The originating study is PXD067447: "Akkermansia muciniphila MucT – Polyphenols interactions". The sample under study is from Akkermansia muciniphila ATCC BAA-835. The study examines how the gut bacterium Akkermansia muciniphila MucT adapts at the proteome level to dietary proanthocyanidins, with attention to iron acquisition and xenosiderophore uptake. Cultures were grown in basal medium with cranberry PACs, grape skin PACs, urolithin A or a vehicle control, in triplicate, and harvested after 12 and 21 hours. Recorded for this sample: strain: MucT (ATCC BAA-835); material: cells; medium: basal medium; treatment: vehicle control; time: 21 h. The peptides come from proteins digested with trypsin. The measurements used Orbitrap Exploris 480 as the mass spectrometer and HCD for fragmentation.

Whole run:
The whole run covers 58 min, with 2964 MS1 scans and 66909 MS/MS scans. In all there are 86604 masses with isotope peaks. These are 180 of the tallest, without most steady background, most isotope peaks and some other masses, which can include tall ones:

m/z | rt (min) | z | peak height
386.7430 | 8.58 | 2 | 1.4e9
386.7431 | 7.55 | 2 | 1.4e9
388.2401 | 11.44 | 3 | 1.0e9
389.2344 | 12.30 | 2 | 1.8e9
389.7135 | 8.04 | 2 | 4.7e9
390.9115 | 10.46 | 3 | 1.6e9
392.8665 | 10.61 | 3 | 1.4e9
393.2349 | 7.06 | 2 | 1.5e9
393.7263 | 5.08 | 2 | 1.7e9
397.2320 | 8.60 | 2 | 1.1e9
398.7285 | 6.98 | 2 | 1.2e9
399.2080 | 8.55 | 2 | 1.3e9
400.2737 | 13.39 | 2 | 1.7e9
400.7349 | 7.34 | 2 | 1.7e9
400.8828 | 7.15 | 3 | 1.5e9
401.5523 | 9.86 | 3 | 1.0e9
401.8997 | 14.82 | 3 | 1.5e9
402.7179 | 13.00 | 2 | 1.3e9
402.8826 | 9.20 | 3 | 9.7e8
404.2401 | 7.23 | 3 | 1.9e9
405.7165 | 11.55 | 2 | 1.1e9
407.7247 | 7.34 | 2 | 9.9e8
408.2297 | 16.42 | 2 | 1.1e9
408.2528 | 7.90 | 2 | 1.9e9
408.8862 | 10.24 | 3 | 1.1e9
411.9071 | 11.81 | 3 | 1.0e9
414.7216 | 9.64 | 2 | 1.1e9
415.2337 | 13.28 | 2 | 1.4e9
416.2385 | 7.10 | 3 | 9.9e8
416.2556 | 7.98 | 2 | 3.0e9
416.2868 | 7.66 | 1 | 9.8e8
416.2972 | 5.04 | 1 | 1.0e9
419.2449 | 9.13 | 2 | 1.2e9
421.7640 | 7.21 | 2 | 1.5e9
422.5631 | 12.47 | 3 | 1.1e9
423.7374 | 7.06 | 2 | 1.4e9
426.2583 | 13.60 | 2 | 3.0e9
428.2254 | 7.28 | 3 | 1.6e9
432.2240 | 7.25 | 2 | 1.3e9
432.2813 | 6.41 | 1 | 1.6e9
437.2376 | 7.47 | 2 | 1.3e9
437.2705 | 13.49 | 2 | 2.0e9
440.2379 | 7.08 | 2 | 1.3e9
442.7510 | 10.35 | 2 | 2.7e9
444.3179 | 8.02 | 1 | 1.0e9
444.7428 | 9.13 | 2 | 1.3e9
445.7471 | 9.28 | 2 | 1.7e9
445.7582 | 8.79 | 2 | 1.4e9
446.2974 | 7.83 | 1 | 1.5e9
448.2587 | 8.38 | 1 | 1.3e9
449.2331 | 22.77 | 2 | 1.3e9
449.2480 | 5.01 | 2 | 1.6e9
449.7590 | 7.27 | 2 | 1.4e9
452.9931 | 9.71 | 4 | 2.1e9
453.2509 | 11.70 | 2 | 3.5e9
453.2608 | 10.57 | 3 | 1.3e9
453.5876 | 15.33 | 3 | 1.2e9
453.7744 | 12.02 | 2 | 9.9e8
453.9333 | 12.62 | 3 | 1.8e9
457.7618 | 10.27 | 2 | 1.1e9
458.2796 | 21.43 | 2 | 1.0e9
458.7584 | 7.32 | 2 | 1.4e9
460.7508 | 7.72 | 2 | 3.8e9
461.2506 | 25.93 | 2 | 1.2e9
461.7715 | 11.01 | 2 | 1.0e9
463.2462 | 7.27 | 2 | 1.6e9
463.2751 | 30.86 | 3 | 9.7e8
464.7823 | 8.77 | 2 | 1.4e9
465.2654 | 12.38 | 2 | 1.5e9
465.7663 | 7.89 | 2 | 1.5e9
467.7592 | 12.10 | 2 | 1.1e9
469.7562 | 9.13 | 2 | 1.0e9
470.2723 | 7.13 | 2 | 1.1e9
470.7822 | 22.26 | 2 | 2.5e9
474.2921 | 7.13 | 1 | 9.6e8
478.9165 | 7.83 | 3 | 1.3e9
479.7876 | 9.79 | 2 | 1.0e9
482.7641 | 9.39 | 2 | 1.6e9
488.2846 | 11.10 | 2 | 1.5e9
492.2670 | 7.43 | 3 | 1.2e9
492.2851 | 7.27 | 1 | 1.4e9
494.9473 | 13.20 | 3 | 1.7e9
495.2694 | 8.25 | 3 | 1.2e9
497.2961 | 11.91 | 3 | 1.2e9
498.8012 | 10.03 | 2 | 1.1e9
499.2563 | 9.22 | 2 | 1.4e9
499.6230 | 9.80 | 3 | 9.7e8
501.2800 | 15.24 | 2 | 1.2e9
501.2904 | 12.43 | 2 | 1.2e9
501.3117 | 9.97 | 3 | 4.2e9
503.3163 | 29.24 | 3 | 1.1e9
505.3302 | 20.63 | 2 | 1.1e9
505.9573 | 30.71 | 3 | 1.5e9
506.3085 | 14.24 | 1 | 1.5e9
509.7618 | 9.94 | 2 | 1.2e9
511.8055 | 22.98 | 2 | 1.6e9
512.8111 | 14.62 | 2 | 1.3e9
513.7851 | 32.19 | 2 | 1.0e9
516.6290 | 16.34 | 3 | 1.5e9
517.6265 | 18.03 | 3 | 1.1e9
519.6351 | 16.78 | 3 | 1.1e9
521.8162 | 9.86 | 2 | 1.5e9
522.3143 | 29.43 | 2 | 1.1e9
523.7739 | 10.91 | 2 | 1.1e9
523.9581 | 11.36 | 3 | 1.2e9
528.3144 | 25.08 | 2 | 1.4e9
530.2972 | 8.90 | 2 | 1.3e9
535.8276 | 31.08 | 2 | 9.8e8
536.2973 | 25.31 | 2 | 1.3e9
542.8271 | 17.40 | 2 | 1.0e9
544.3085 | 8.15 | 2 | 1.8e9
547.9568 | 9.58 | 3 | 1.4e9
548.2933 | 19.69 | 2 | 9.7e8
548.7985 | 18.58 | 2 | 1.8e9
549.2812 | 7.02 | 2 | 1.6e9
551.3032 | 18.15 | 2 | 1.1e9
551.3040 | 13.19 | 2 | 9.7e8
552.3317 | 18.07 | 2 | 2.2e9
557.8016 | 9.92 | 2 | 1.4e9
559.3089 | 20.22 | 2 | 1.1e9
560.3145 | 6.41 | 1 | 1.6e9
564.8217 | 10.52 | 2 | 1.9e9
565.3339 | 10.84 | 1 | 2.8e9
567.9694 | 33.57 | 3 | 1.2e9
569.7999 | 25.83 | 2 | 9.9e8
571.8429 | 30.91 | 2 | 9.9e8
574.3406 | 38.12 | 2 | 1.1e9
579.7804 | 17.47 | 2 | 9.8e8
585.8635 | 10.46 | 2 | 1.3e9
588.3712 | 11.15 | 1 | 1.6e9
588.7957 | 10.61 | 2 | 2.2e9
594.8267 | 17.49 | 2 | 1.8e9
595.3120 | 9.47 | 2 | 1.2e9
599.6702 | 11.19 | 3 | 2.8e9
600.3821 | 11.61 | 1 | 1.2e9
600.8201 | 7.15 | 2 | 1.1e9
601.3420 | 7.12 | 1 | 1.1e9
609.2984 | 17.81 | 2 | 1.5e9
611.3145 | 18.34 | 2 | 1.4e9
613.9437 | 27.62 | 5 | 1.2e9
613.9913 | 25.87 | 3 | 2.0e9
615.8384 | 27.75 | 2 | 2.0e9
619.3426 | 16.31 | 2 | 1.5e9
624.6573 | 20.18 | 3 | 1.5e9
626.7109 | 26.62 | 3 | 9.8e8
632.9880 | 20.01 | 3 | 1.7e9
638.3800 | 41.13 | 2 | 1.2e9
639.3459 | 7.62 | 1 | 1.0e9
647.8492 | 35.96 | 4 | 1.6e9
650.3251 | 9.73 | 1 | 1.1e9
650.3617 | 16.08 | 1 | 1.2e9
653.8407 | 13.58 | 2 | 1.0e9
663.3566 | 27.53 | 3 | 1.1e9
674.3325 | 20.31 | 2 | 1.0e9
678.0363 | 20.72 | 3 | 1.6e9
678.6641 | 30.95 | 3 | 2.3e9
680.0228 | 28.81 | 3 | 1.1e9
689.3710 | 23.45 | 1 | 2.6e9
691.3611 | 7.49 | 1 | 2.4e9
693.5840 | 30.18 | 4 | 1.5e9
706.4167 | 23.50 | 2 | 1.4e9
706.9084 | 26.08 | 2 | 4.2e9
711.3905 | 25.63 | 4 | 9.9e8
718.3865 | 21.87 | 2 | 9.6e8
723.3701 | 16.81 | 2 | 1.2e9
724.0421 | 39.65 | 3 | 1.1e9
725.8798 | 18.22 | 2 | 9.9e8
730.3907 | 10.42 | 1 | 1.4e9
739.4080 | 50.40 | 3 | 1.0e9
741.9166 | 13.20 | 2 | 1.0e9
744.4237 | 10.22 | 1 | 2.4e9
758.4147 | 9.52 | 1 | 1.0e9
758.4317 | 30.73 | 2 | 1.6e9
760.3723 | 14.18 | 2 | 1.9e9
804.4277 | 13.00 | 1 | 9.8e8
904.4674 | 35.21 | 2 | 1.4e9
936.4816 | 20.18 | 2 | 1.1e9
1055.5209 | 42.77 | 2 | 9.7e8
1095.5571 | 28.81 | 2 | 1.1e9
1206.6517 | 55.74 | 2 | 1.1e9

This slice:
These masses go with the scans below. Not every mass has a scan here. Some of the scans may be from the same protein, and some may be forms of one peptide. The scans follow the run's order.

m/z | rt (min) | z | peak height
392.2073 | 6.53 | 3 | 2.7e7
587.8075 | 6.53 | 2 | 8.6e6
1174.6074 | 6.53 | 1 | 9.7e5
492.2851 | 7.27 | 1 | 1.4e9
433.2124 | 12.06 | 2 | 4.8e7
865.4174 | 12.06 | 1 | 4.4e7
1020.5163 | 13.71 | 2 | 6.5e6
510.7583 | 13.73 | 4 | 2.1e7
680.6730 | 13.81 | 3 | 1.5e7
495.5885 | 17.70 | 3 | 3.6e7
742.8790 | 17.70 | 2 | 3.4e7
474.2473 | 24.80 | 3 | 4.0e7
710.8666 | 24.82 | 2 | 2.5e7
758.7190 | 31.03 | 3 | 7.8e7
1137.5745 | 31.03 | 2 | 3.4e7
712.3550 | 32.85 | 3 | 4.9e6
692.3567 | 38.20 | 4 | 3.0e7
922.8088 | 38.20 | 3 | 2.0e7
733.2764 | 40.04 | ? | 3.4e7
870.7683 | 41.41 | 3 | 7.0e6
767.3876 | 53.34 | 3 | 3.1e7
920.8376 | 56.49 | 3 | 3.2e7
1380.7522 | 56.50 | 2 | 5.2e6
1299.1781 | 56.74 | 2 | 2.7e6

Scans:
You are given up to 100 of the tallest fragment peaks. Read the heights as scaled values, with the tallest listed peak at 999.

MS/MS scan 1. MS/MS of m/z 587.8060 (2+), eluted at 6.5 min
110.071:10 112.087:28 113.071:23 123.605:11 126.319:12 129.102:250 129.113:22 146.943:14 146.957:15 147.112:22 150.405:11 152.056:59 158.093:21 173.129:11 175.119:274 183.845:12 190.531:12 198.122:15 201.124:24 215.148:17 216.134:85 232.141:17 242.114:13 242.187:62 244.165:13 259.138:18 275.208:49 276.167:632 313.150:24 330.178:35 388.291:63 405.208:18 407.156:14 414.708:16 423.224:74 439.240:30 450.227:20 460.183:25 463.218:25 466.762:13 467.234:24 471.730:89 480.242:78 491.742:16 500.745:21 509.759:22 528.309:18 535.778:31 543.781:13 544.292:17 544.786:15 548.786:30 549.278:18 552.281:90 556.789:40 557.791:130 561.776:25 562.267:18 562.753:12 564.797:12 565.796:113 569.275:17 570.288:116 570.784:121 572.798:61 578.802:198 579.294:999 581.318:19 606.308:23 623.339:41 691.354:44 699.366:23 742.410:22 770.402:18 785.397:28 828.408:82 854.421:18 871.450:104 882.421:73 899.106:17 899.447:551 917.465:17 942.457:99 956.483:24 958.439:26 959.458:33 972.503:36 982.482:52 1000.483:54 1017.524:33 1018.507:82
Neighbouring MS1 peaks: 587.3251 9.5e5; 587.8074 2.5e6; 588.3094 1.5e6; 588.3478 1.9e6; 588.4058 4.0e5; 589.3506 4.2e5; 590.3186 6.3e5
Sequence: SKNHRFETR
Probability correct: 99%
Also possible: none close
Protein: O-acetylhomoserine/O-acetylserine sulfhydrylase (Amuc_2013, B2UP52)
Fragment annotation: immonium H at 110.071; immonium R-NH3 at 112.087; immonium R at 129.113; y1-NH3 at 158.093; y1 at 175.119; b2-H2O at 198.122; b2 at 216.134; y2-NH3 at 259.138; y2 at 276.167; b3-NH3 at 313.150; b3 at 330.178; y3 at 405.208; y6-NH3++ at 414.708; y6++ at 423.224; a4 at 439.240; b7++ at 450.227; b4 at 467.234; y7-NH3++ at 471.730; y7++ at 480.242; b8-H2O++ at 491.742; b8++ at 500.745; y8-NH3++ at 535.778; y8++ at 544.292; y4 at 552.281; p-H2O++ at 578.802; p-NH3++ at 579.294; b5-NH3 at 606.308; b5 at 623.339; y5-NH3 at 691.354; a6 at 742.410; b6 at 770.402; y6-NH3 at 828.408; a7 at 871.450; b7-NH3 at 882.421; b7 at 899.447; y7-NH3 at 942.457; a8 at 972.503; b8-H2O at 982.482; b8 at 1000.483

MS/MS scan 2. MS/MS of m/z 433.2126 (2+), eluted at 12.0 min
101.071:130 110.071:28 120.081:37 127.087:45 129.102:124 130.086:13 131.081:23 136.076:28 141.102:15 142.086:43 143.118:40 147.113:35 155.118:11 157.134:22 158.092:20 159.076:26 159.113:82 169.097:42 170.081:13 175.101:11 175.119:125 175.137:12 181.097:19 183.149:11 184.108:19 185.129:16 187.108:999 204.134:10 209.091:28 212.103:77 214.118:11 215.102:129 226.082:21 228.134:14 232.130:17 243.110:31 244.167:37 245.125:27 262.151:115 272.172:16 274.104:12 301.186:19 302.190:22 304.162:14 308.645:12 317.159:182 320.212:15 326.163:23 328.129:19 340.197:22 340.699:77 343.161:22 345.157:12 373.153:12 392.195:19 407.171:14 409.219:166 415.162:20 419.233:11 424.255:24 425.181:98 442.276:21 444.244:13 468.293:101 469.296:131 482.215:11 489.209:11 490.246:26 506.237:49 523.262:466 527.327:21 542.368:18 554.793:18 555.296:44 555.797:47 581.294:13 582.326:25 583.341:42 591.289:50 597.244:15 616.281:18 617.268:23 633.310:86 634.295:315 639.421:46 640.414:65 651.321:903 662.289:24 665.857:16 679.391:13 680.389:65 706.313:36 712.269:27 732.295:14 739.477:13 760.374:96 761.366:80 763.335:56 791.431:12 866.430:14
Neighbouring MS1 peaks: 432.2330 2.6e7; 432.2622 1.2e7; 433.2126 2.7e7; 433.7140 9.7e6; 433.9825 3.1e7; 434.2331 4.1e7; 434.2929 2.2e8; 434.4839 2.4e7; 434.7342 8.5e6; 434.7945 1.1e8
Sequence: DVQNFSR
Probability correct: 99%
Also possible: none close
Protein: O-acetylhomoserine/O-acetylserine sulfhydrylase (Amuc_2013, B2UP52)
Fragment annotation: immonium Q at 101.071; immonium F at 120.081; y1-NH3 at 158.092; y1 at 175.119; a2 at 187.108; b2 at 215.102; internal-VQ at 228.134; internal-QN at 243.110; y2-NH3 at 245.125; y2 at 262.151; y5-H2O++ at 317.159; y5++ at 326.163; b3 at 343.161; y3-NH3 at 392.195; y3 at 409.219; y4-NH3 at 506.237; y4 at 523.262; y5-H2O at 633.310; y5-NH3 at 634.295; y5 at 651.321
Probably co-isolated: TGDTWER, charge 2, m/z 432.70; its peaks: b2 at 159.076; b3 at 274.104; y2 at 304.162; y4 at 591.289; y5 at 706.313; y6 at 763.335

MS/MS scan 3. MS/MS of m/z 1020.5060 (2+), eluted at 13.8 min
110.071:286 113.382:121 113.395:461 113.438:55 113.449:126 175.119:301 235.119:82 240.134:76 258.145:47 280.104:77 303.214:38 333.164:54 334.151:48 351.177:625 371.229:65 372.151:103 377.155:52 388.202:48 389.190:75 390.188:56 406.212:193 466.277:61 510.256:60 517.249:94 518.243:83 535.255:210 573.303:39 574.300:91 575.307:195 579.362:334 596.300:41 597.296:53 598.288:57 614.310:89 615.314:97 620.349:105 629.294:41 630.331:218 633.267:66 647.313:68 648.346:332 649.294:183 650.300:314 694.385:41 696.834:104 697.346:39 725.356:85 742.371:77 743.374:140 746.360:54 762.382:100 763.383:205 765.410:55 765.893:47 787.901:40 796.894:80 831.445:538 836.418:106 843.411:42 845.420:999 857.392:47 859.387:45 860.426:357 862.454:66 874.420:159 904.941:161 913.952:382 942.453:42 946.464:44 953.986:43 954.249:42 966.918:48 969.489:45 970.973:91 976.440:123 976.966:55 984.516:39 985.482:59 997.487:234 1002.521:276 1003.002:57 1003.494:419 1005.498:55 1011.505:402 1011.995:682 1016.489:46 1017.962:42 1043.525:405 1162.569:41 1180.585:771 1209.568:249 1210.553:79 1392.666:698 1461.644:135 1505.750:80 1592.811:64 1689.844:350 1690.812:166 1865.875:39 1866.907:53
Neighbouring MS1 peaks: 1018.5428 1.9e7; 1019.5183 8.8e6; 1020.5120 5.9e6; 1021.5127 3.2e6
Sequence: VNHPSLPDHPDHDLYKR
Probability correct: 99%
Also possible: none close
Protein: O-acetylhomoserine/O-acetylserine sulfhydrylase (Amuc_2013, B2UP52)
Fragment annotation: immonium H at 110.071; y1 at 175.119; internal-HP at 235.119; y2 at 303.214; b3-H2O at 333.164; b3-NH3 at 334.151; b3 at 351.177; y3 at 466.277; internal-PSLPD at 510.256; b5-H2O at 517.249; b5 at 535.255; y4 at 579.362; a6 at 620.349; b6-H2O at 630.331; internal-PSLPDH at 647.313; b6 at 648.346; y5 at 694.385; y11++ at 696.834; y13++ at 796.894; y6 at 831.445; y14-H2O++ at 836.418; y14++ at 845.420; b8 at 860.426; y15-H2O++ at 904.941; y15++ at 913.952; y7 at 946.464; a9 at 969.489; y16++ at 970.973; b9 at 997.487; p-H2O++ at 1011.505; p-NH3++ at 1011.995; y8 at 1043.525; y9-H2O at 1162.569; y9 at 1180.585; b11 at 1209.568; y11 at 1392.666; b13 at 1461.644; y12 at 1505.750; y14 at 1689.844; b16 at 1865.875

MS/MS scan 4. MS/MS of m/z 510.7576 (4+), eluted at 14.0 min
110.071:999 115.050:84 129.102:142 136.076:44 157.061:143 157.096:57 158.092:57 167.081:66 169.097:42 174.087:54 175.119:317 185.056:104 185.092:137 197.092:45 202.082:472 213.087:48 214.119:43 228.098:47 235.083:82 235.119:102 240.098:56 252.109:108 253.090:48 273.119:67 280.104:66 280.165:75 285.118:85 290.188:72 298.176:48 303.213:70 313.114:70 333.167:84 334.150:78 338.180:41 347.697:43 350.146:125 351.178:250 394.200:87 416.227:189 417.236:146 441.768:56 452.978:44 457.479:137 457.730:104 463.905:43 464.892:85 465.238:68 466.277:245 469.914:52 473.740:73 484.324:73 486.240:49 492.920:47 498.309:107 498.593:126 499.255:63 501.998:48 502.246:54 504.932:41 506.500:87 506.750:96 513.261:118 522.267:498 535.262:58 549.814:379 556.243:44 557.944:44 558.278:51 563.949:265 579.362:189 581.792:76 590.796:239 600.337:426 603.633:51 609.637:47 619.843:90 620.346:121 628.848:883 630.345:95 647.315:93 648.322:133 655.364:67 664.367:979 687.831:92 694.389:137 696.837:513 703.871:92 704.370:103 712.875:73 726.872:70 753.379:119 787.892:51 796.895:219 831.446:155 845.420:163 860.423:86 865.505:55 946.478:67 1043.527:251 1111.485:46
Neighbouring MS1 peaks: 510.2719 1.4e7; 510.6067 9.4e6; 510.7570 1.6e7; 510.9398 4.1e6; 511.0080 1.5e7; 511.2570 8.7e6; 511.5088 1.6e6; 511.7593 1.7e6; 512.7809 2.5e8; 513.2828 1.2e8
Same neutral mass as scan 3, at another charge and at about the same time. Shared peaks include that scan's y4, y5, y6, y7, y8, y11++, y13++ and y14++.
Sequence: VNHPSLPDHPDHDLYKR
Probability correct: 99%
Also possible: none close
Protein: O-acetylhomoserine/O-acetylserine sulfhydrylase (Amuc_2013, B2UP52)
Fragment annotation: immonium H at 110.071; immonium Y at 136.076; internal-PS-CO at 157.096; y1-NH3 at 158.092; internal-PS-H2O at 167.081; y1 at 175.119; internal-PS at 185.092; b2-NH3 at 197.092; internal-PD at 213.087; b2 at 214.119; internal-HP at 235.119; internal-NH at 252.109; internal-PSL-H2O at 280.165; internal-PSL at 298.176; y2 at 303.213; b9+++ at 333.167; b3-NH3 at 334.150; y5++ at 347.697; internal-PDH at 350.146; b3 at 351.178; y9+++ at 394.200; y6++ at 416.227; y15++++ at 457.479; y15++++ isotope at 457.730; y11+++ at 464.892; y3 at 466.277; y7++ at 473.740; p-NH3++++ at 506.500; p-NH3++++ isotope at 506.750; y8-H2O++ at 513.261; y8++ at 522.267; b5 at 535.262; y14+++ at 563.949; y4 at 579.362; y9-H2O++ at 581.792; y9++ at 590.796; y15+++ at 609.637; internal-PSLPDH at 647.315; y11-H2O++ at 687.831; y5 at 694.389; y11++ at 696.837; y12++ at 753.379; y13-H2O++ at 787.892; y13++ at 796.895; y6 at 831.446; y14++ at 845.420; b8 at 860.423; y7 at 946.478; y8 at 1043.527

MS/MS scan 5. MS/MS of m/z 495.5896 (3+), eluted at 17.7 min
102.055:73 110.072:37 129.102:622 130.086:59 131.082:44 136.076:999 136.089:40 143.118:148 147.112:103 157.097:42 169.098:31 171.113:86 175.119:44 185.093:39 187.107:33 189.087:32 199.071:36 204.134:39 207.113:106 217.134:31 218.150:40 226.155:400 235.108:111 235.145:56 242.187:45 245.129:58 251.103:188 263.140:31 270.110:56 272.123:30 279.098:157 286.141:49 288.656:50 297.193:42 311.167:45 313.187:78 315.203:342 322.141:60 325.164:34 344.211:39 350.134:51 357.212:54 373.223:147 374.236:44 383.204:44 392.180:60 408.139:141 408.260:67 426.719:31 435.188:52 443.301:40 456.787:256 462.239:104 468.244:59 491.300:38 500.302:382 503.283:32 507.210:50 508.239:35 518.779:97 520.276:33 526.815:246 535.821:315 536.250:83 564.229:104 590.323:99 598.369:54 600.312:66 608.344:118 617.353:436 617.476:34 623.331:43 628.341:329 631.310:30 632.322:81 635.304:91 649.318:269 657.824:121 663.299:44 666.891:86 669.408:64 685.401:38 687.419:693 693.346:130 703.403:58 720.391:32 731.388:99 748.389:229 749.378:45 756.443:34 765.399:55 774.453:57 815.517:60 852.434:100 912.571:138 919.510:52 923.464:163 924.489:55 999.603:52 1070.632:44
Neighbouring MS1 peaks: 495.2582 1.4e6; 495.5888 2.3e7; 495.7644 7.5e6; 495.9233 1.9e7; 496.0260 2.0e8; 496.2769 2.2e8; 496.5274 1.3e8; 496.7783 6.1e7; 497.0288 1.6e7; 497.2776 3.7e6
Sequence: VADYLASHPQVER
Probability correct: 99%
Also possible: none close
Protein: O-acetylhomoserine/O-acetylserine sulfhydrylase (Amuc_2013, B2UP52)
Fragment annotation: immonium E at 102.055; immonium H at 110.072; immonium Y at 136.076; a2 at 143.118; b2 at 171.113; y1 at 175.119; b3 at 286.141; internal-ADY at 350.134; y6++ at 383.204; internal-DYL at 392.180; y7++ at 426.719; y8++ at 462.239; y9++ at 518.779; y10++ at 600.312; y5 at 628.341; y11-NH3++ at 649.318; y11++ at 657.824; y12++ at 693.346; y6 at 765.399; y7 at 852.434; y8 at 923.464
Probably co-isolated: IKDYEVYASPKPFKPAK, charge 4, m/z 496.03; its peaks: y1 at 147.112; y2 at 218.150; b2 at 242.187; y3 at 315.203; b3 at 357.212; y4 at 443.301; b4 at 520.276; y6 at 687.419; b6 at 748.389; y7 at 815.517; y8 at 912.571; y9 at 999.603; y10 at 1070.632

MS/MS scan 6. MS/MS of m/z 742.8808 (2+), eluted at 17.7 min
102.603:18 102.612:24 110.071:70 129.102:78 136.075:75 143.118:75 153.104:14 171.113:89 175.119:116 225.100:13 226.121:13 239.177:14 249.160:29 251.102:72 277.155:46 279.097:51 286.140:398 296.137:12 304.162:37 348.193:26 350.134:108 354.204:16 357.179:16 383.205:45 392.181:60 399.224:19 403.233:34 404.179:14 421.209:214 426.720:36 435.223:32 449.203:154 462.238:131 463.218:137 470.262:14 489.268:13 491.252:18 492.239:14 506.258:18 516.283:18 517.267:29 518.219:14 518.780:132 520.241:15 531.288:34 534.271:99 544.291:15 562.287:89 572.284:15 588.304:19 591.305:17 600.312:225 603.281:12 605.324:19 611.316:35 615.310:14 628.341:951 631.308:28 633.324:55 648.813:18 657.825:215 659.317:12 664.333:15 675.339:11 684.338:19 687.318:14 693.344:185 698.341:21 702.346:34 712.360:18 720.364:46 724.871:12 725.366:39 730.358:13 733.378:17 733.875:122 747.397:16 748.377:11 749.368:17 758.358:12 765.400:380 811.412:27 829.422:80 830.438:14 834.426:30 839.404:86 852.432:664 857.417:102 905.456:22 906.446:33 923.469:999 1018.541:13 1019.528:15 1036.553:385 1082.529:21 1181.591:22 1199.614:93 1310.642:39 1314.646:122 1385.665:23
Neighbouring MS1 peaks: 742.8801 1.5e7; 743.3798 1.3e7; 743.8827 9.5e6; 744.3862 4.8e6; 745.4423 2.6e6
Same neutral mass as scan 5, in a different charge state and at about the same time. Shared peaks include scan 5's y7, y7++, y8, y8++, y9++, y10++, y11++ and y12++.
Sequence: VADYLASHPQVER
Probability correct: 99%
Also possible: none close
Protein: O-acetylhomoserine/O-acetylserine sulfhydrylase (Amuc_2013, B2UP52)
Fragment annotation: immonium H at 110.071; immonium Y at 136.075; a2 at 143.118; b2-H2O at 153.104; b2 at 171.113; y1 at 175.119; internal-SH at 225.100; internal-PQ at 226.121; internal-YL-CO at 249.160; internal-DY-CO at 251.102; internal-YL at 277.155; internal-DY at 279.097; b3 at 286.140; internal-ASH at 296.137; y2 at 304.162; internal-YLA at 348.193; internal-ADY at 350.134; internal-QVE at 357.179; y6++ at 383.205; internal-DYL at 392.181; y3 at 403.233; a4 at 421.209; y7++ at 426.720; internal-YLAS at 435.223; b4 at 449.203; y8++ at 462.238; internal-ADYL at 463.218; y9++ at 518.780; y4 at 531.288; b5 at 562.287; b11++ at 591.305; y10++ at 600.312; y5-NH3 at 611.316; b6-H2O at 615.310; y5 at 628.341; b6 at 633.324; y11++ at 657.825; y12-H2O++ at 684.338; y12++ at 693.344; b7-H2O at 702.346; p-H2O++ at 733.875; y6-NH3 at 748.377; y6 at 765.400; a8 at 829.422; y7-H2O at 834.426; b8-H2O at 839.404; y7 at 852.432; b8 at 857.417; y8-H2O at 905.456; y8-NH3 at 906.446; y8 at 923.469; y9-H2O at 1018.541; y9-NH3 at 1019.528; y9 at 1036.553; b10 at 1082.529; b11 at 1181.591; y10 at 1199.614; b12 at 1310.642; y11 at 1314.646

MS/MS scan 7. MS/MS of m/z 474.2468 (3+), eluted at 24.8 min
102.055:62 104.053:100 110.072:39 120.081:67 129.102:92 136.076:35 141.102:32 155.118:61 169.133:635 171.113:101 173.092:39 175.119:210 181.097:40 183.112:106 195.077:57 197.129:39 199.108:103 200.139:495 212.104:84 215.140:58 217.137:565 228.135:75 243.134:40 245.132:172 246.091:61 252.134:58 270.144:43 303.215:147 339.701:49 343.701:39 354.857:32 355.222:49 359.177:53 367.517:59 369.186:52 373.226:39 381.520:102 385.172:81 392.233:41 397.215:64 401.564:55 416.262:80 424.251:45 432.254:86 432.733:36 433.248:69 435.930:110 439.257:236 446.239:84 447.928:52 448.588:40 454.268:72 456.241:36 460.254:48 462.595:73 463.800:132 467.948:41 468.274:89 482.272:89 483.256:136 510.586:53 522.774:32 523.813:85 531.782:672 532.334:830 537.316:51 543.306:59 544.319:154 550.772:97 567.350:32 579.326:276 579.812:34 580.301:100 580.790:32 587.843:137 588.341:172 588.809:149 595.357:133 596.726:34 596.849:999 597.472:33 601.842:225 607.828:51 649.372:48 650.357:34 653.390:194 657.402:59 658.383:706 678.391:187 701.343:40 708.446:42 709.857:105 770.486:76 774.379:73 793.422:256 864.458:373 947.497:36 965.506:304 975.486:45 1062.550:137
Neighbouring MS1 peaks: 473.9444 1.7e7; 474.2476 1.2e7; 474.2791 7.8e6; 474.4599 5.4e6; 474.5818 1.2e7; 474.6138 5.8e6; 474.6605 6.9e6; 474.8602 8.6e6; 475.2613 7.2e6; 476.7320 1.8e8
Sequence: LMNPTADVFEKR
Probability correct: 99%
Also possible: none close
Protein: O-acetylhomoserine/O-acetylserine sulfhydrylase (Amuc_2013, B2UP52)
Fragment annotation: immonium E at 102.055; immonium M at 104.053; immonium F at 120.081; y1 at 175.119; a2 at 217.137; b2 at 245.132; internal-PTA-H2O at 252.134; internal-PTA at 270.144; y2 at 303.215; y5++ at 339.701; y9+++ at 354.857; b3 at 359.177; internal-PTAD at 385.172; y6++ at 397.215; y3 at 432.254; y7++ at 432.733; y8++ at 483.256; y9-H2O++ at 522.774; y9++ at 531.782; y4 at 579.326; y10++ at 588.809; y5 at 678.391; y6 at 793.422; y7 at 864.458; y8-H2O at 947.497; y8 at 965.506; y9 at 1062.550
Probably co-isolated: NLEHRLLQQLR, charge 3, m/z 473.94; its peaks: b2 at 228.135; y3 at 416.262; y4 at 544.319; y5 at 657.402; y6 at 770.486

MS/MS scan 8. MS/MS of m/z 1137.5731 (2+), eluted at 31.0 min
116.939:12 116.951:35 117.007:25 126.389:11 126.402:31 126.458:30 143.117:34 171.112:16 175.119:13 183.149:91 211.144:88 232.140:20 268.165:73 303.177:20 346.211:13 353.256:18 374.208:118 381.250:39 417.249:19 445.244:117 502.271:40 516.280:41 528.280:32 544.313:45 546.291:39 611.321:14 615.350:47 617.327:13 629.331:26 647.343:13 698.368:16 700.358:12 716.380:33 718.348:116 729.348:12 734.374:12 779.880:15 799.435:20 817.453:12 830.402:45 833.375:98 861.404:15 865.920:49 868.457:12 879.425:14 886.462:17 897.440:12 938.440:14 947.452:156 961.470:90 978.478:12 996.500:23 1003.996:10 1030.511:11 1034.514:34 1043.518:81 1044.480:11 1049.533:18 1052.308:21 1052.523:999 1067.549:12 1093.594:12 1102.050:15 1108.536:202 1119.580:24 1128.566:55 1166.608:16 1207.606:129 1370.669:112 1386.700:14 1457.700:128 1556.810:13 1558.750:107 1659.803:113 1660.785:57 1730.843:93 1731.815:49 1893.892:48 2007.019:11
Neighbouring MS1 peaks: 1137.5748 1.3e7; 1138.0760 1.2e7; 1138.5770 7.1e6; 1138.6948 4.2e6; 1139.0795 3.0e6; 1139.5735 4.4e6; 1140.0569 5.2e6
Sequence: AVPIYATTSYVFKDSEQAAGR
Probability correct: 99%
Also possible: none close
Protein: O-acetylhomoserine/O-acetylserine sulfhydrylase (Amuc_2013, B2UP52)
Fragment annotation: a2 at 143.117; b2 at 171.112; y1 at 175.119; internal-PI-CO at 183.149; internal-PI at 211.144; y2 at 232.140; b3 at 268.165; y3 at 303.177; a4 at 353.256; internal-PIY at 374.208; b4 at 381.250; internal-PIYA at 445.244; y5 at 502.271; b5 at 544.313; internal-PIYAT at 546.291; b6 at 615.350; internal-PIYATT at 647.343; y7 at 718.348; y13++ at 729.348; y14++ at 779.880; b8-H2O at 799.435; y15++ at 830.402; y8 at 833.375; y16++ at 865.920; b9-H2O at 886.462; y17-H2O++ at 938.440; y17++ at 947.452; y9 at 961.470; y18++ at 1003.996; y19-H2O++ at 1043.518; b10-H2O at 1049.533; y19++ at 1052.523; b10 at 1067.549; y20++ at 1102.050; y10 at 1108.536; p-H2O++ at 1128.566; b11 at 1166.608; y11 at 1207.606; y12 at 1370.669; y13 at 1457.700; b14 at 1556.810; y14 at 1558.750; y15 at 1659.803; y16 at 1730.843; y17 at 1893.892

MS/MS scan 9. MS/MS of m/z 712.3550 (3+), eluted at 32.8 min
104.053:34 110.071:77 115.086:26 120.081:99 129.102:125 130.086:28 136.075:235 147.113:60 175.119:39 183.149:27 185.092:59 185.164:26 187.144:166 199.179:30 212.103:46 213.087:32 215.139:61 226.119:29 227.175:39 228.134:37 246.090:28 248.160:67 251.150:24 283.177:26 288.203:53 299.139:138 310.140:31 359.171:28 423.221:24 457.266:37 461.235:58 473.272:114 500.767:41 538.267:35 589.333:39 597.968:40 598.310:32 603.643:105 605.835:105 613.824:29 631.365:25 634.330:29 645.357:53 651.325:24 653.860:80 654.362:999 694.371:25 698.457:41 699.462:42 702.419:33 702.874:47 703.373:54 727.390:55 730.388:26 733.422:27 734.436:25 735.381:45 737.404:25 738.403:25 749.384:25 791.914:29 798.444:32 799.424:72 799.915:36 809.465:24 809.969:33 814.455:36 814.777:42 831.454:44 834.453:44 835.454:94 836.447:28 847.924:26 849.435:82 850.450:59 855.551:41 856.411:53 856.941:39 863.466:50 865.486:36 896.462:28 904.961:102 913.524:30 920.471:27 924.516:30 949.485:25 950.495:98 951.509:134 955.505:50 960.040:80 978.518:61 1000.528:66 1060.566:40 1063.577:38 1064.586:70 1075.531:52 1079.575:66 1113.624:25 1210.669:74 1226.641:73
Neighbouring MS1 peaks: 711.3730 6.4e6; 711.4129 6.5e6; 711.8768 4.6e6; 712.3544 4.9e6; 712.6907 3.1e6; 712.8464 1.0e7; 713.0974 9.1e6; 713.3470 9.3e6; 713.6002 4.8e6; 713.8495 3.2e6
Sequence: YYPNGGGSIFTFEIKGGAEK
Probability correct: 99%
Also possible: none close
Protein: O-acetylhomoserine/O-acetylserine sulfhydrylase (Amuc_2013, B2UP52)
Fragment annotation: immonium F at 120.081; y1-H2O at 129.102; y1-NH3 at 130.086; immonium Y at 136.075; y1 at 147.113; a2 at 299.139; y5 at 461.235; y6 at 589.333; y18+++ at 603.643; y11++ at 613.824; y7 at 702.419; y16++ at 799.424; y8 at 831.454; y17-NH3++ at 847.924; y18++ at 904.961; y9 at 978.518; y10 at 1079.575; y11 at 1226.641

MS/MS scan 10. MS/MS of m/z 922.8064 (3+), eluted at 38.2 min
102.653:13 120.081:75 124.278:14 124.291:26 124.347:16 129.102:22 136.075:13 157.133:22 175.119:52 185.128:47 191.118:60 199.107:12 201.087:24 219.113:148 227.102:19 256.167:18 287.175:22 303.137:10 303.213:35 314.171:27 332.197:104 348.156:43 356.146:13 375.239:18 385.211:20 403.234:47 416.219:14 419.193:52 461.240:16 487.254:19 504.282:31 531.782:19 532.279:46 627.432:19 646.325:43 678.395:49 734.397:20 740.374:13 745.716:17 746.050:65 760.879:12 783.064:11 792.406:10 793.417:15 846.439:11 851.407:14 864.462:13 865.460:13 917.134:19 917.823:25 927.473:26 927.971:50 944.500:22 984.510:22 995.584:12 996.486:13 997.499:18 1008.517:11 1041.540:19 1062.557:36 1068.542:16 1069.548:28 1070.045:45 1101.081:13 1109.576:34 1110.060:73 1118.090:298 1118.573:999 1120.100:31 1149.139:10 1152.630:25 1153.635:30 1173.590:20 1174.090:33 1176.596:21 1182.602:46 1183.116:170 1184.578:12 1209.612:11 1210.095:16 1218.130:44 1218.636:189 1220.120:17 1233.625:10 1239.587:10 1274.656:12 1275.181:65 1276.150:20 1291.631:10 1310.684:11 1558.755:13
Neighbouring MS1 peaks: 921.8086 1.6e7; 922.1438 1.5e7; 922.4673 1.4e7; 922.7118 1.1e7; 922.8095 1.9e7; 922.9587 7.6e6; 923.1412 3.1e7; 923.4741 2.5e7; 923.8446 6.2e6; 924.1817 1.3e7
Against scan 7, the neutral mass is about 1345.68 Da heavier. The peaks in common include scan 7's y1, y2, y5, y6, y7, y9 and y9++.
Sequence: FALAEPGNIYNRLMNPTADVFEKR
Probability correct: 99%
Also possible: none close
Protein: O-acetylhomoserine/O-acetylserine sulfhydrylase (Amuc_2013, B2UP52)
Fragment annotation: immonium F at 120.081; immonium Y at 136.075; y1 at 175.119; a2 at 191.118; b2 at 219.113; internal-ALA at 256.167; y2 at 303.213; internal-LAE at 314.171; b3 at 332.197; a4 at 375.239; internal-ALAE at 385.211; b4 at 403.234; a5 at 504.282; y9++ at 531.782; b5 at 532.279; y5 at 678.395; y6 at 793.417; y7-H2O at 846.439; y7 at 864.462; y7 isotope at 865.460; p-NH3+++ at 917.134; y15++ at 927.473; y15++ isotope at 927.971; y9 at 1062.557; y18++ at 1069.548; y18++ isotope at 1070.045; y19-NH3++ at 1109.576; y20-H2O++ at 1173.590; y20-NH3++ at 1174.090; y10 at 1176.596; y20++ at 1182.602; y21-NH3++ at 1209.612; y21++ at 1218.130; y22++ at 1274.656

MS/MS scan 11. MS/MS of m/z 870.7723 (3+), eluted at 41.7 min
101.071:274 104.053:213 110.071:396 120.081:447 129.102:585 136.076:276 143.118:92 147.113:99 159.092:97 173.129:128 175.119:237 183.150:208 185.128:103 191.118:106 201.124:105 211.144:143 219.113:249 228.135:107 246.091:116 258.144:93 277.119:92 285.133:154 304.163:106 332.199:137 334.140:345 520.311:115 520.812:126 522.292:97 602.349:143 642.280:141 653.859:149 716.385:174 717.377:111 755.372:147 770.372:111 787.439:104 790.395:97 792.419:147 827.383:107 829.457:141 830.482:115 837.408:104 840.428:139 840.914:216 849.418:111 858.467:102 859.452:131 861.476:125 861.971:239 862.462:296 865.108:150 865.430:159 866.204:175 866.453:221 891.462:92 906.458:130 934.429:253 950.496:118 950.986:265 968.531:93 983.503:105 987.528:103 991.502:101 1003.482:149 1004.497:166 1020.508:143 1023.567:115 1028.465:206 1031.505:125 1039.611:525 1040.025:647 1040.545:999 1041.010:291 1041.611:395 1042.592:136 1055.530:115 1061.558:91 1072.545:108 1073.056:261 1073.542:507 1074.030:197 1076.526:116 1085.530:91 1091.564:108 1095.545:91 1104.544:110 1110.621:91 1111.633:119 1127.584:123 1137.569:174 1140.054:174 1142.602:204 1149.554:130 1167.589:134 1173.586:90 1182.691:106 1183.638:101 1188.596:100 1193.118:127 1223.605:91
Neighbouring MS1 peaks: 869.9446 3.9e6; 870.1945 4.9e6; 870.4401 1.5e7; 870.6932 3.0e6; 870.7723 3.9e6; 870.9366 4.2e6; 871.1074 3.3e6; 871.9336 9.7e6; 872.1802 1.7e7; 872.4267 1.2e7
Compared with scan 10, this peptide measures about 156.10 Da lighter. Recurring here: scan 10's b2 and b3. Shifted by that mass, divided by the ion's charge: that scan's y2 to 147.113 (y1 here), y5 to 522.292 (y4 here), y9 to 906.458 (y8 here), y10 to 1020.508 (y9 here), y15++ to 849.418 (y14++ here).
Sequence: FALAEPGNIYNRLMNPTADVFEK
Probability correct: 99%
Also possible: none close
Protein: O-acetylhomoserine/O-acetylserine sulfhydrylase (Amuc_2013, B2UP52)
Fragment annotation: immonium M at 104.053; immonium F at 120.081; y1-H2O at 129.102; immonium Y at 136.076; y1 at 147.113; a2 at 191.118; b2 at 219.113; y2-H2O at 258.144; b3 at 332.199; y4 at 522.292; y14-H2O++ at 840.428; y14-NH3++ at 840.914; y14++ at 849.418; p-NH3+++ at 865.108; y8 at 906.458; y17++ at 991.502; y9-NH3 at 1003.482; y9 at 1020.508; y18-NH3++ at 1031.505; y18++ at 1040.025; b10 at 1076.526; b20-H2O++ at 1085.530; y19-H2O++ at 1095.545; y19++ at 1104.544; y20++ at 1140.054; b22-H2O++ at 1223.605
Probably co-isolated: HFLEDIKDGVYDGYVDMGIQAAPILNPAMRK, charge 4, m/z 869.94; its peaks: b2 at 285.133; y5 at 602.349; y6 at 716.385; b6 at 755.372; y9 at 1039.611

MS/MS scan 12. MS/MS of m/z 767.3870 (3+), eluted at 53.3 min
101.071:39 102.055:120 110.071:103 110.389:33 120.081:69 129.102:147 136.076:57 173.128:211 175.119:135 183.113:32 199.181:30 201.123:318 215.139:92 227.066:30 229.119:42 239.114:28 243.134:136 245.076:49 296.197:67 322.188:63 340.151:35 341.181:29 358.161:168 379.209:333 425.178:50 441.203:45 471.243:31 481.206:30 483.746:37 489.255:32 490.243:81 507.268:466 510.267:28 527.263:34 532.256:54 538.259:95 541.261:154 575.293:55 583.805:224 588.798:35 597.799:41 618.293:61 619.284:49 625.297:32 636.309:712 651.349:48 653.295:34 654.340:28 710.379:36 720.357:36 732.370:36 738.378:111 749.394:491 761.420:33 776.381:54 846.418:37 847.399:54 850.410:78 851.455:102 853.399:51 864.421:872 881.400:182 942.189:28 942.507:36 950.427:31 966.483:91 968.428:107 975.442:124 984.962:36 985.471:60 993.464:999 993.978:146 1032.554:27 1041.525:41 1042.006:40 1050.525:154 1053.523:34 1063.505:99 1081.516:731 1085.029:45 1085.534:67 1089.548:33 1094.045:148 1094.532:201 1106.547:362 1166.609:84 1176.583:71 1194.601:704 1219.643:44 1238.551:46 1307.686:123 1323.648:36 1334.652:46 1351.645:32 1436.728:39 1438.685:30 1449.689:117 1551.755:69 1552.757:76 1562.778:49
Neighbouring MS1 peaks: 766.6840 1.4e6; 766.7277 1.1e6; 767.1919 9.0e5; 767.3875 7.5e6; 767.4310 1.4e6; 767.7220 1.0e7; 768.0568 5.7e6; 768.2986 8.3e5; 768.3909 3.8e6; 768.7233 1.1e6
Sequence: LSIGTEHIDDILEDLEQGFR
Probability correct: 99%
Also possible: none close
Protein: O-acetylhomoserine/O-acetylserine sulfhydrylase (Amuc_2013, B2UP52)
Fragment annotation: immonium Q at 101.071; immonium E at 102.055; immonium H at 110.071; immonium F at 120.081; a2 at 173.128; y1 at 175.119; b2-H2O at 183.113; b2 at 201.123; internal-LE-CO at 215.139; internal-ED-H2O at 227.066; internal-ID at 229.119; internal-LE at 243.134; internal-ED at 245.076; b3-H2O at 296.197; y2 at 322.188; internal-LED-H2O at 340.151; internal-LED at 358.161; y3 at 379.209; internal-GTEH at 425.178; internal-DILE at 471.243; internal-HIDD at 481.206; b9++ at 483.746; y4-H2O at 489.255; y4-NH3 at 490.243; y4 at 507.268; b10-H2O++ at 532.256; b10++ at 541.261; b11-H2O++ at 588.798; b11++ at 597.799; y5-NH3 at 619.284; y5 at 636.309; b12++ at 654.340; a7 at 710.379; y6-NH3 at 732.370; b7 at 738.378; y6 at 749.394; b14++ at 776.381; y7-H2O at 846.418; y7-NH3 at 847.399; y14++ at 850.410; b8 at 851.455; y7 at 864.421; b9 at 966.483; y17-H2O++ at 984.962; y17-H2O++ isotope at 985.471; y8 at 993.464; y17++ at 993.978; y18-NH3++ at 1042.006; y18++ at 1050.525; a10 at 1053.523; b10 at 1081.516; y19-H2O++ at 1085.029; y19-H2O++ isotope at 1085.534; y9 at 1106.547; a11 at 1166.609; b11-H2O at 1176.583; b11 at 1194.601; y10 at 1219.643; b12 at 1307.686; y11 at 1334.652; b13 at 1436.728; y12 at 1449.689; b14 at 1551.755; b14 isotope at 1552.757; y13 at 1562.778

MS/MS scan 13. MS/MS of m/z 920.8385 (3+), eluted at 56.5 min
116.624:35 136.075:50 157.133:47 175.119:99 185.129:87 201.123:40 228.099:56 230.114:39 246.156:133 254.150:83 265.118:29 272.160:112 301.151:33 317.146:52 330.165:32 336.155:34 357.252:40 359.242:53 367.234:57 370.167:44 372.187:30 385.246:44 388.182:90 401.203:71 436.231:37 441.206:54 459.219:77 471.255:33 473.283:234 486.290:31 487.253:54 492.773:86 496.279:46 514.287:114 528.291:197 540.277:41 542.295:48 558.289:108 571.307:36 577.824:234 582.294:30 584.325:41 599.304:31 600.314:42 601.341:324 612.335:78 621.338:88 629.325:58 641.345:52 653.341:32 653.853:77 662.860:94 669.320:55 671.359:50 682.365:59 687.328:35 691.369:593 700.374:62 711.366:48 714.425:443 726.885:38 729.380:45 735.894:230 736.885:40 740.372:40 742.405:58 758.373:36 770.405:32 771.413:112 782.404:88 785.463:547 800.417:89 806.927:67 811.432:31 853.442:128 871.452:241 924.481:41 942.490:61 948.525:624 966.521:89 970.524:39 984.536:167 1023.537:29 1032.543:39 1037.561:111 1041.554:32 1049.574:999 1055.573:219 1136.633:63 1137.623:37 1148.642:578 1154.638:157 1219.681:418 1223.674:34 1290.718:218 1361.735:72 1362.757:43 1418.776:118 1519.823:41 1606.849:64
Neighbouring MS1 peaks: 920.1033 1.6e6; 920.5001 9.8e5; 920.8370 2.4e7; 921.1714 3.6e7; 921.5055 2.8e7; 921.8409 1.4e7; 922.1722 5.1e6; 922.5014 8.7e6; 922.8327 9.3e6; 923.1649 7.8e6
Sequence: IASLEGGTAALAVSTGAAAVTYAIQNIAR
Probability correct: 99%
Also possible: none close
Protein: O-acetylhomoserine/O-acetylserine sulfhydrylase (Amuc_2013, B2UP52)
Fragment annotation: immonium Y at 136.075; a2 at 157.133; y1 at 175.119; b2 at 185.129; internal-SL at 201.123; internal-GTA at 230.114; y2 at 246.156; b3-H2O at 254.150; internal-TY at 265.118; b3 at 272.160; internal-GTAA at 301.151; internal-STGA at 317.146; internal-SLE at 330.165; internal-TYA at 336.155; a4 at 357.252; y3 at 359.242; b4-H2O at 367.234; b4 at 385.246; internal-ASLE at 401.203; y4 at 473.283; a5 at 486.290; b5-H2O at 496.279; b5 at 514.287; b6 at 571.307; y5 at 601.341; b8-H2O at 711.366; y6 at 714.425; b8 at 729.380; b9-H2O at 782.404; y7 at 785.463; b9 at 800.417; b10-H2O at 853.442; b10 at 871.452; y8 at 948.525; b11-H2O at 966.521; b11 at 984.536; y9-NH3 at 1032.543; b12-H2O at 1037.561; y9 at 1049.574; b12 at 1055.573; b13-H2O at 1136.633; y10 at 1148.642; b13 at 1154.638; y11 at 1219.681; y12 at 1290.718; y14 at 1418.776; y15 at 1519.823; y16 at 1606.849

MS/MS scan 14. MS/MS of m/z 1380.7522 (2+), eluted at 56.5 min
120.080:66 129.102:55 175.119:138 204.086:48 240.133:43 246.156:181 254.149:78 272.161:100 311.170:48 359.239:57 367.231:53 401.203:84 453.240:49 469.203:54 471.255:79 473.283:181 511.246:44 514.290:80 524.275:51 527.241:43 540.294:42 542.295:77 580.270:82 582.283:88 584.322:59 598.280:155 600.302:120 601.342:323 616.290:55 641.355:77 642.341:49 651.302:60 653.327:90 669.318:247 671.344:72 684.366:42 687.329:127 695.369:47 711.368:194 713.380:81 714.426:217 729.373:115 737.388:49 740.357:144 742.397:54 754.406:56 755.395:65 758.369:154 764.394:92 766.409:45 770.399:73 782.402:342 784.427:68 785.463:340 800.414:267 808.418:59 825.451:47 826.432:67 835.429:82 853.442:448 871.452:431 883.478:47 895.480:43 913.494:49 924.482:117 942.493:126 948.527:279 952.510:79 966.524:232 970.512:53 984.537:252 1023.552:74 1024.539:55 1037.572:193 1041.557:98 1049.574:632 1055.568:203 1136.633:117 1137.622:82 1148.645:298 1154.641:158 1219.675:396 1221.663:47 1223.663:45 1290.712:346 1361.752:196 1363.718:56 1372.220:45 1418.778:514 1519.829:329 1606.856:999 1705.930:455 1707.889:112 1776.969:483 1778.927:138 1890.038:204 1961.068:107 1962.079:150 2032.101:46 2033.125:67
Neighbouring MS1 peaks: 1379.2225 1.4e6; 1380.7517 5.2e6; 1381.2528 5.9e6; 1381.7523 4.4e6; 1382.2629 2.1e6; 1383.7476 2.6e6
The same neutral mass as scan 13, in a different charge state and at about the same time. Shared peaks include that scan's y8, y9, y10, y11, y12, y14, y15 and y16.
Sequence: IASLEGGTAALAVSTGAAAVTYAIQNIAR
Probability correct: 99%
Also possible: none close
Protein: O-acetylhomoserine/O-acetylserine sulfhydrylase (Amuc_2013, B2UP52)
Fragment annotation: y1 at 175.119; y2 at 246.156; b3-H2O at 254.149; b3 at 272.161; y3 at 359.239; b4-H2O at 367.231; internal-ASLE at 401.203; y4 at 473.283; b5 at 514.290; y5-NH3 at 584.322; y5 at 601.342; b8-H2O at 711.368; y6 at 714.426; b8 at 729.373; b9-H2O at 782.402; y7 at 785.463; b9 at 800.414; b10-H2O at 853.442; b10 at 871.452; y8 at 948.527; b11-H2O at 966.524; b11 at 984.537; b12-H2O at 1037.572; y9 at 1049.574; b12 at 1055.568; b13-H2O at 1136.633; y10 at 1148.645; b13 at 1154.641; y11 at 1219.675; b14-H2O at 1223.663; y12 at 1290.712; y13 at 1361.752; y14 at 1418.778; y15 at 1519.829; y16 at 1606.856; y17 at 1705.930; y18 at 1776.969; y19 at 1890.038; y20 at 1961.068; y20 isotope at 1962.079; y21 at 2032.101

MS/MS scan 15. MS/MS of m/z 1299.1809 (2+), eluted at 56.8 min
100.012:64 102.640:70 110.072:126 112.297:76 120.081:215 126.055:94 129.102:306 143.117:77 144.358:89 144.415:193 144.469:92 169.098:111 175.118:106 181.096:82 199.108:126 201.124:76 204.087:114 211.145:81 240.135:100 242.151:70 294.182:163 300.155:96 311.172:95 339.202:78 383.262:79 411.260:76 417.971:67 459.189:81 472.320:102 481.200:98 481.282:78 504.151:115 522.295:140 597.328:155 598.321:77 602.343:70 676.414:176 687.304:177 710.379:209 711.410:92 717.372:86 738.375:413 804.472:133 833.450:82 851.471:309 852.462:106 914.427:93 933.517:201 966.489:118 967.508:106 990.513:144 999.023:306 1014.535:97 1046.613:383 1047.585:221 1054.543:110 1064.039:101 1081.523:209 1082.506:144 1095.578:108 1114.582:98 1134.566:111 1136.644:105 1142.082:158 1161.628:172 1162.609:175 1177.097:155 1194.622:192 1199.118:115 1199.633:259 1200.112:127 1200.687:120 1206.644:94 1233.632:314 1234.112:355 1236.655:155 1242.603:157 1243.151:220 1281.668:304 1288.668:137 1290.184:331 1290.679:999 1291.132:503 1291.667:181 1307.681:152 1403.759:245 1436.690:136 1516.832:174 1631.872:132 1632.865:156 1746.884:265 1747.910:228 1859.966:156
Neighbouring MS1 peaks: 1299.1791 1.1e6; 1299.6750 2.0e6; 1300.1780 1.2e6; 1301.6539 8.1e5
Compared with scan 12, this peptide measures about 297.21 Da heavier. The peaks in common include scan 12's b2, b7, b8, b9, b10, b11 and b12. Moved by the same mass: that scan's y1 to 472.320 (y4 here), y3 to 676.414 (y6 here), y4 to 804.472 (y7 here), y5 to 933.517 (y8 here), y6 to 1046.613 (y9 here).
Sequence: LSIGTEHIDDILEDLEQGFRAIL
Probability correct: 99%
Also possible: none close
Protein: O-acetylhomoserine/O-acetylserine sulfhydrylase (Amuc_2013, B2UP52)
Fragment annotation: immonium H at 110.072; immonium F at 120.081; b2 at 201.124; y4 at 472.320; y6 at 676.414; b7 at 738.375; y7 at 804.472; b8-H2O at 833.450; b8 at 851.471; y8 at 933.517; b9 at 966.489; y17-NH3++ at 990.513; y17++ at 999.023; y9 at 1046.613; y18-H2O++ at 1054.543; b10 at 1081.523; y10 at 1161.628; b21++ at 1177.097; b11 at 1194.622; y21++ at 1199.118; b22++ at 1233.632; y22-NH3++ at 1234.112; p-H2O++ at 1290.184; y11 at 1290.679; b12 at 1307.681; y12 at 1403.759; y13 at 1516.832; y14 at 1631.872; y14 isotope at 1632.865; y15 at 1746.884; y16 at 1859.966

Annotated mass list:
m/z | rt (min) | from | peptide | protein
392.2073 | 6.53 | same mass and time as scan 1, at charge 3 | SKNHRFETR | O-acetylhomoserine/O-acetylserine sulfhydrylase (B2UP52)
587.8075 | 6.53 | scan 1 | SKNHRFETR | O-acetylhomoserine/O-acetylserine sulfhydrylase (B2UP52)
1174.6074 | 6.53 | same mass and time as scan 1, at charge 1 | SKNHRFETR | O-acetylhomoserine/O-acetylserine sulfhydrylase (B2UP52)
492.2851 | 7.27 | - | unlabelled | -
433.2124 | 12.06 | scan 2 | DVQNFSR | O-acetylhomoserine/O-acetylserine sulfhydrylase (B2UP52)
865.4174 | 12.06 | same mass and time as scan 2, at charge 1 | DVQNFSR | O-acetylhomoserine/O-acetylserine sulfhydrylase (B2UP52)
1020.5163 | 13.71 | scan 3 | VNHPSLPDHPDHDLYKR | O-acetylhomoserine/O-acetylserine sulfhydrylase (B2UP52)
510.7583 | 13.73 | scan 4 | VNHPSLPDHPDHDLYKR | O-acetylhomoserine/O-acetylserine sulfhydrylase (B2UP52)
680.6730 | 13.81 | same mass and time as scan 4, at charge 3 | VNHPSLPDHPDHDLYKR | O-acetylhomoserine/O-acetylserine sulfhydrylase (B2UP52)
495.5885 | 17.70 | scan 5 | VADYLASHPQVER | O-acetylhomoserine/O-acetylserine sulfhydrylase (B2UP52)
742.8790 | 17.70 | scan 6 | VADYLASHPQVER | O-acetylhomoserine/O-acetylserine sulfhydrylase (B2UP52)
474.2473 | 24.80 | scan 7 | LMNPTADVFEKR | O-acetylhomoserine/O-acetylserine sulfhydrylase (B2UP52)
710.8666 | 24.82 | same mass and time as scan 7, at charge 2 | LMNPTADVFEKR | O-acetylhomoserine/O-acetylserine sulfhydrylase (B2UP52)
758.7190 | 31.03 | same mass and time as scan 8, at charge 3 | AVPIYATTSYVFKDSEQAAGR | O-acetylhomoserine/O-acetylserine sulfhydrylase (B2UP52)
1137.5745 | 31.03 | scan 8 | AVPIYATTSYVFKDSEQAAGR | O-acetylhomoserine/O-acetylserine sulfhydrylase (B2UP52)
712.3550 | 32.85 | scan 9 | YYPNGGGSIFTFEIKGGAEK | O-acetylhomoserine/O-acetylserine sulfhydrylase (B2UP52)
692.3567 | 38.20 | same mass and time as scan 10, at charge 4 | FALAEPGNIYNRLMNPTADVFEKR | O-acetylhomoserine/O-acetylserine sulfhydrylase (B2UP52)
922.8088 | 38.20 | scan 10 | FALAEPGNIYNRLMNPTADVFEKR | O-acetylhomoserine/O-acetylserine sulfhydrylase (B2UP52)
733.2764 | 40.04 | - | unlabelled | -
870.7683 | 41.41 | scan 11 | FALAEPGNIYNRLMNPTADVFEK | O-acetylhomoserine/O-acetylserine sulfhydrylase (B2UP52)
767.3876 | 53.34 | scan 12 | LSIGTEHIDDILEDLEQGFR | O-acetylhomoserine/O-acetylserine sulfhydrylase (B2UP52)
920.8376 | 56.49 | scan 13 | IASLEGGTAALAVSTGAAAVTYAIQNIAR | O-acetylhomoserine/O-acetylserine sulfhydrylase (B2UP52)
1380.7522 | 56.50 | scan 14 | IASLEGGTAALAVSTGAAAVTYAIQNIAR | O-acetylhomoserine/O-acetylserine sulfhydrylase (B2UP52)
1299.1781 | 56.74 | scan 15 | LSIGTEHIDDILEDLEQGFRAIL | O-acetylhomoserine/O-acetylserine sulfhydrylase (B2UP52)

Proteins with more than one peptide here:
- Scans 1, 2, 3, 4, 5, 6, 7, 8, 9, 10, 11, 12, 13, 14 and 15: 12 peptides of O-acetylhomoserine/O-acetylserine sulfhydrylase (Amuc_2013, B2UP52). These scans cover residues 2-10, 27-100, 137-143, 305-354 and 406-428 of its 428 residues.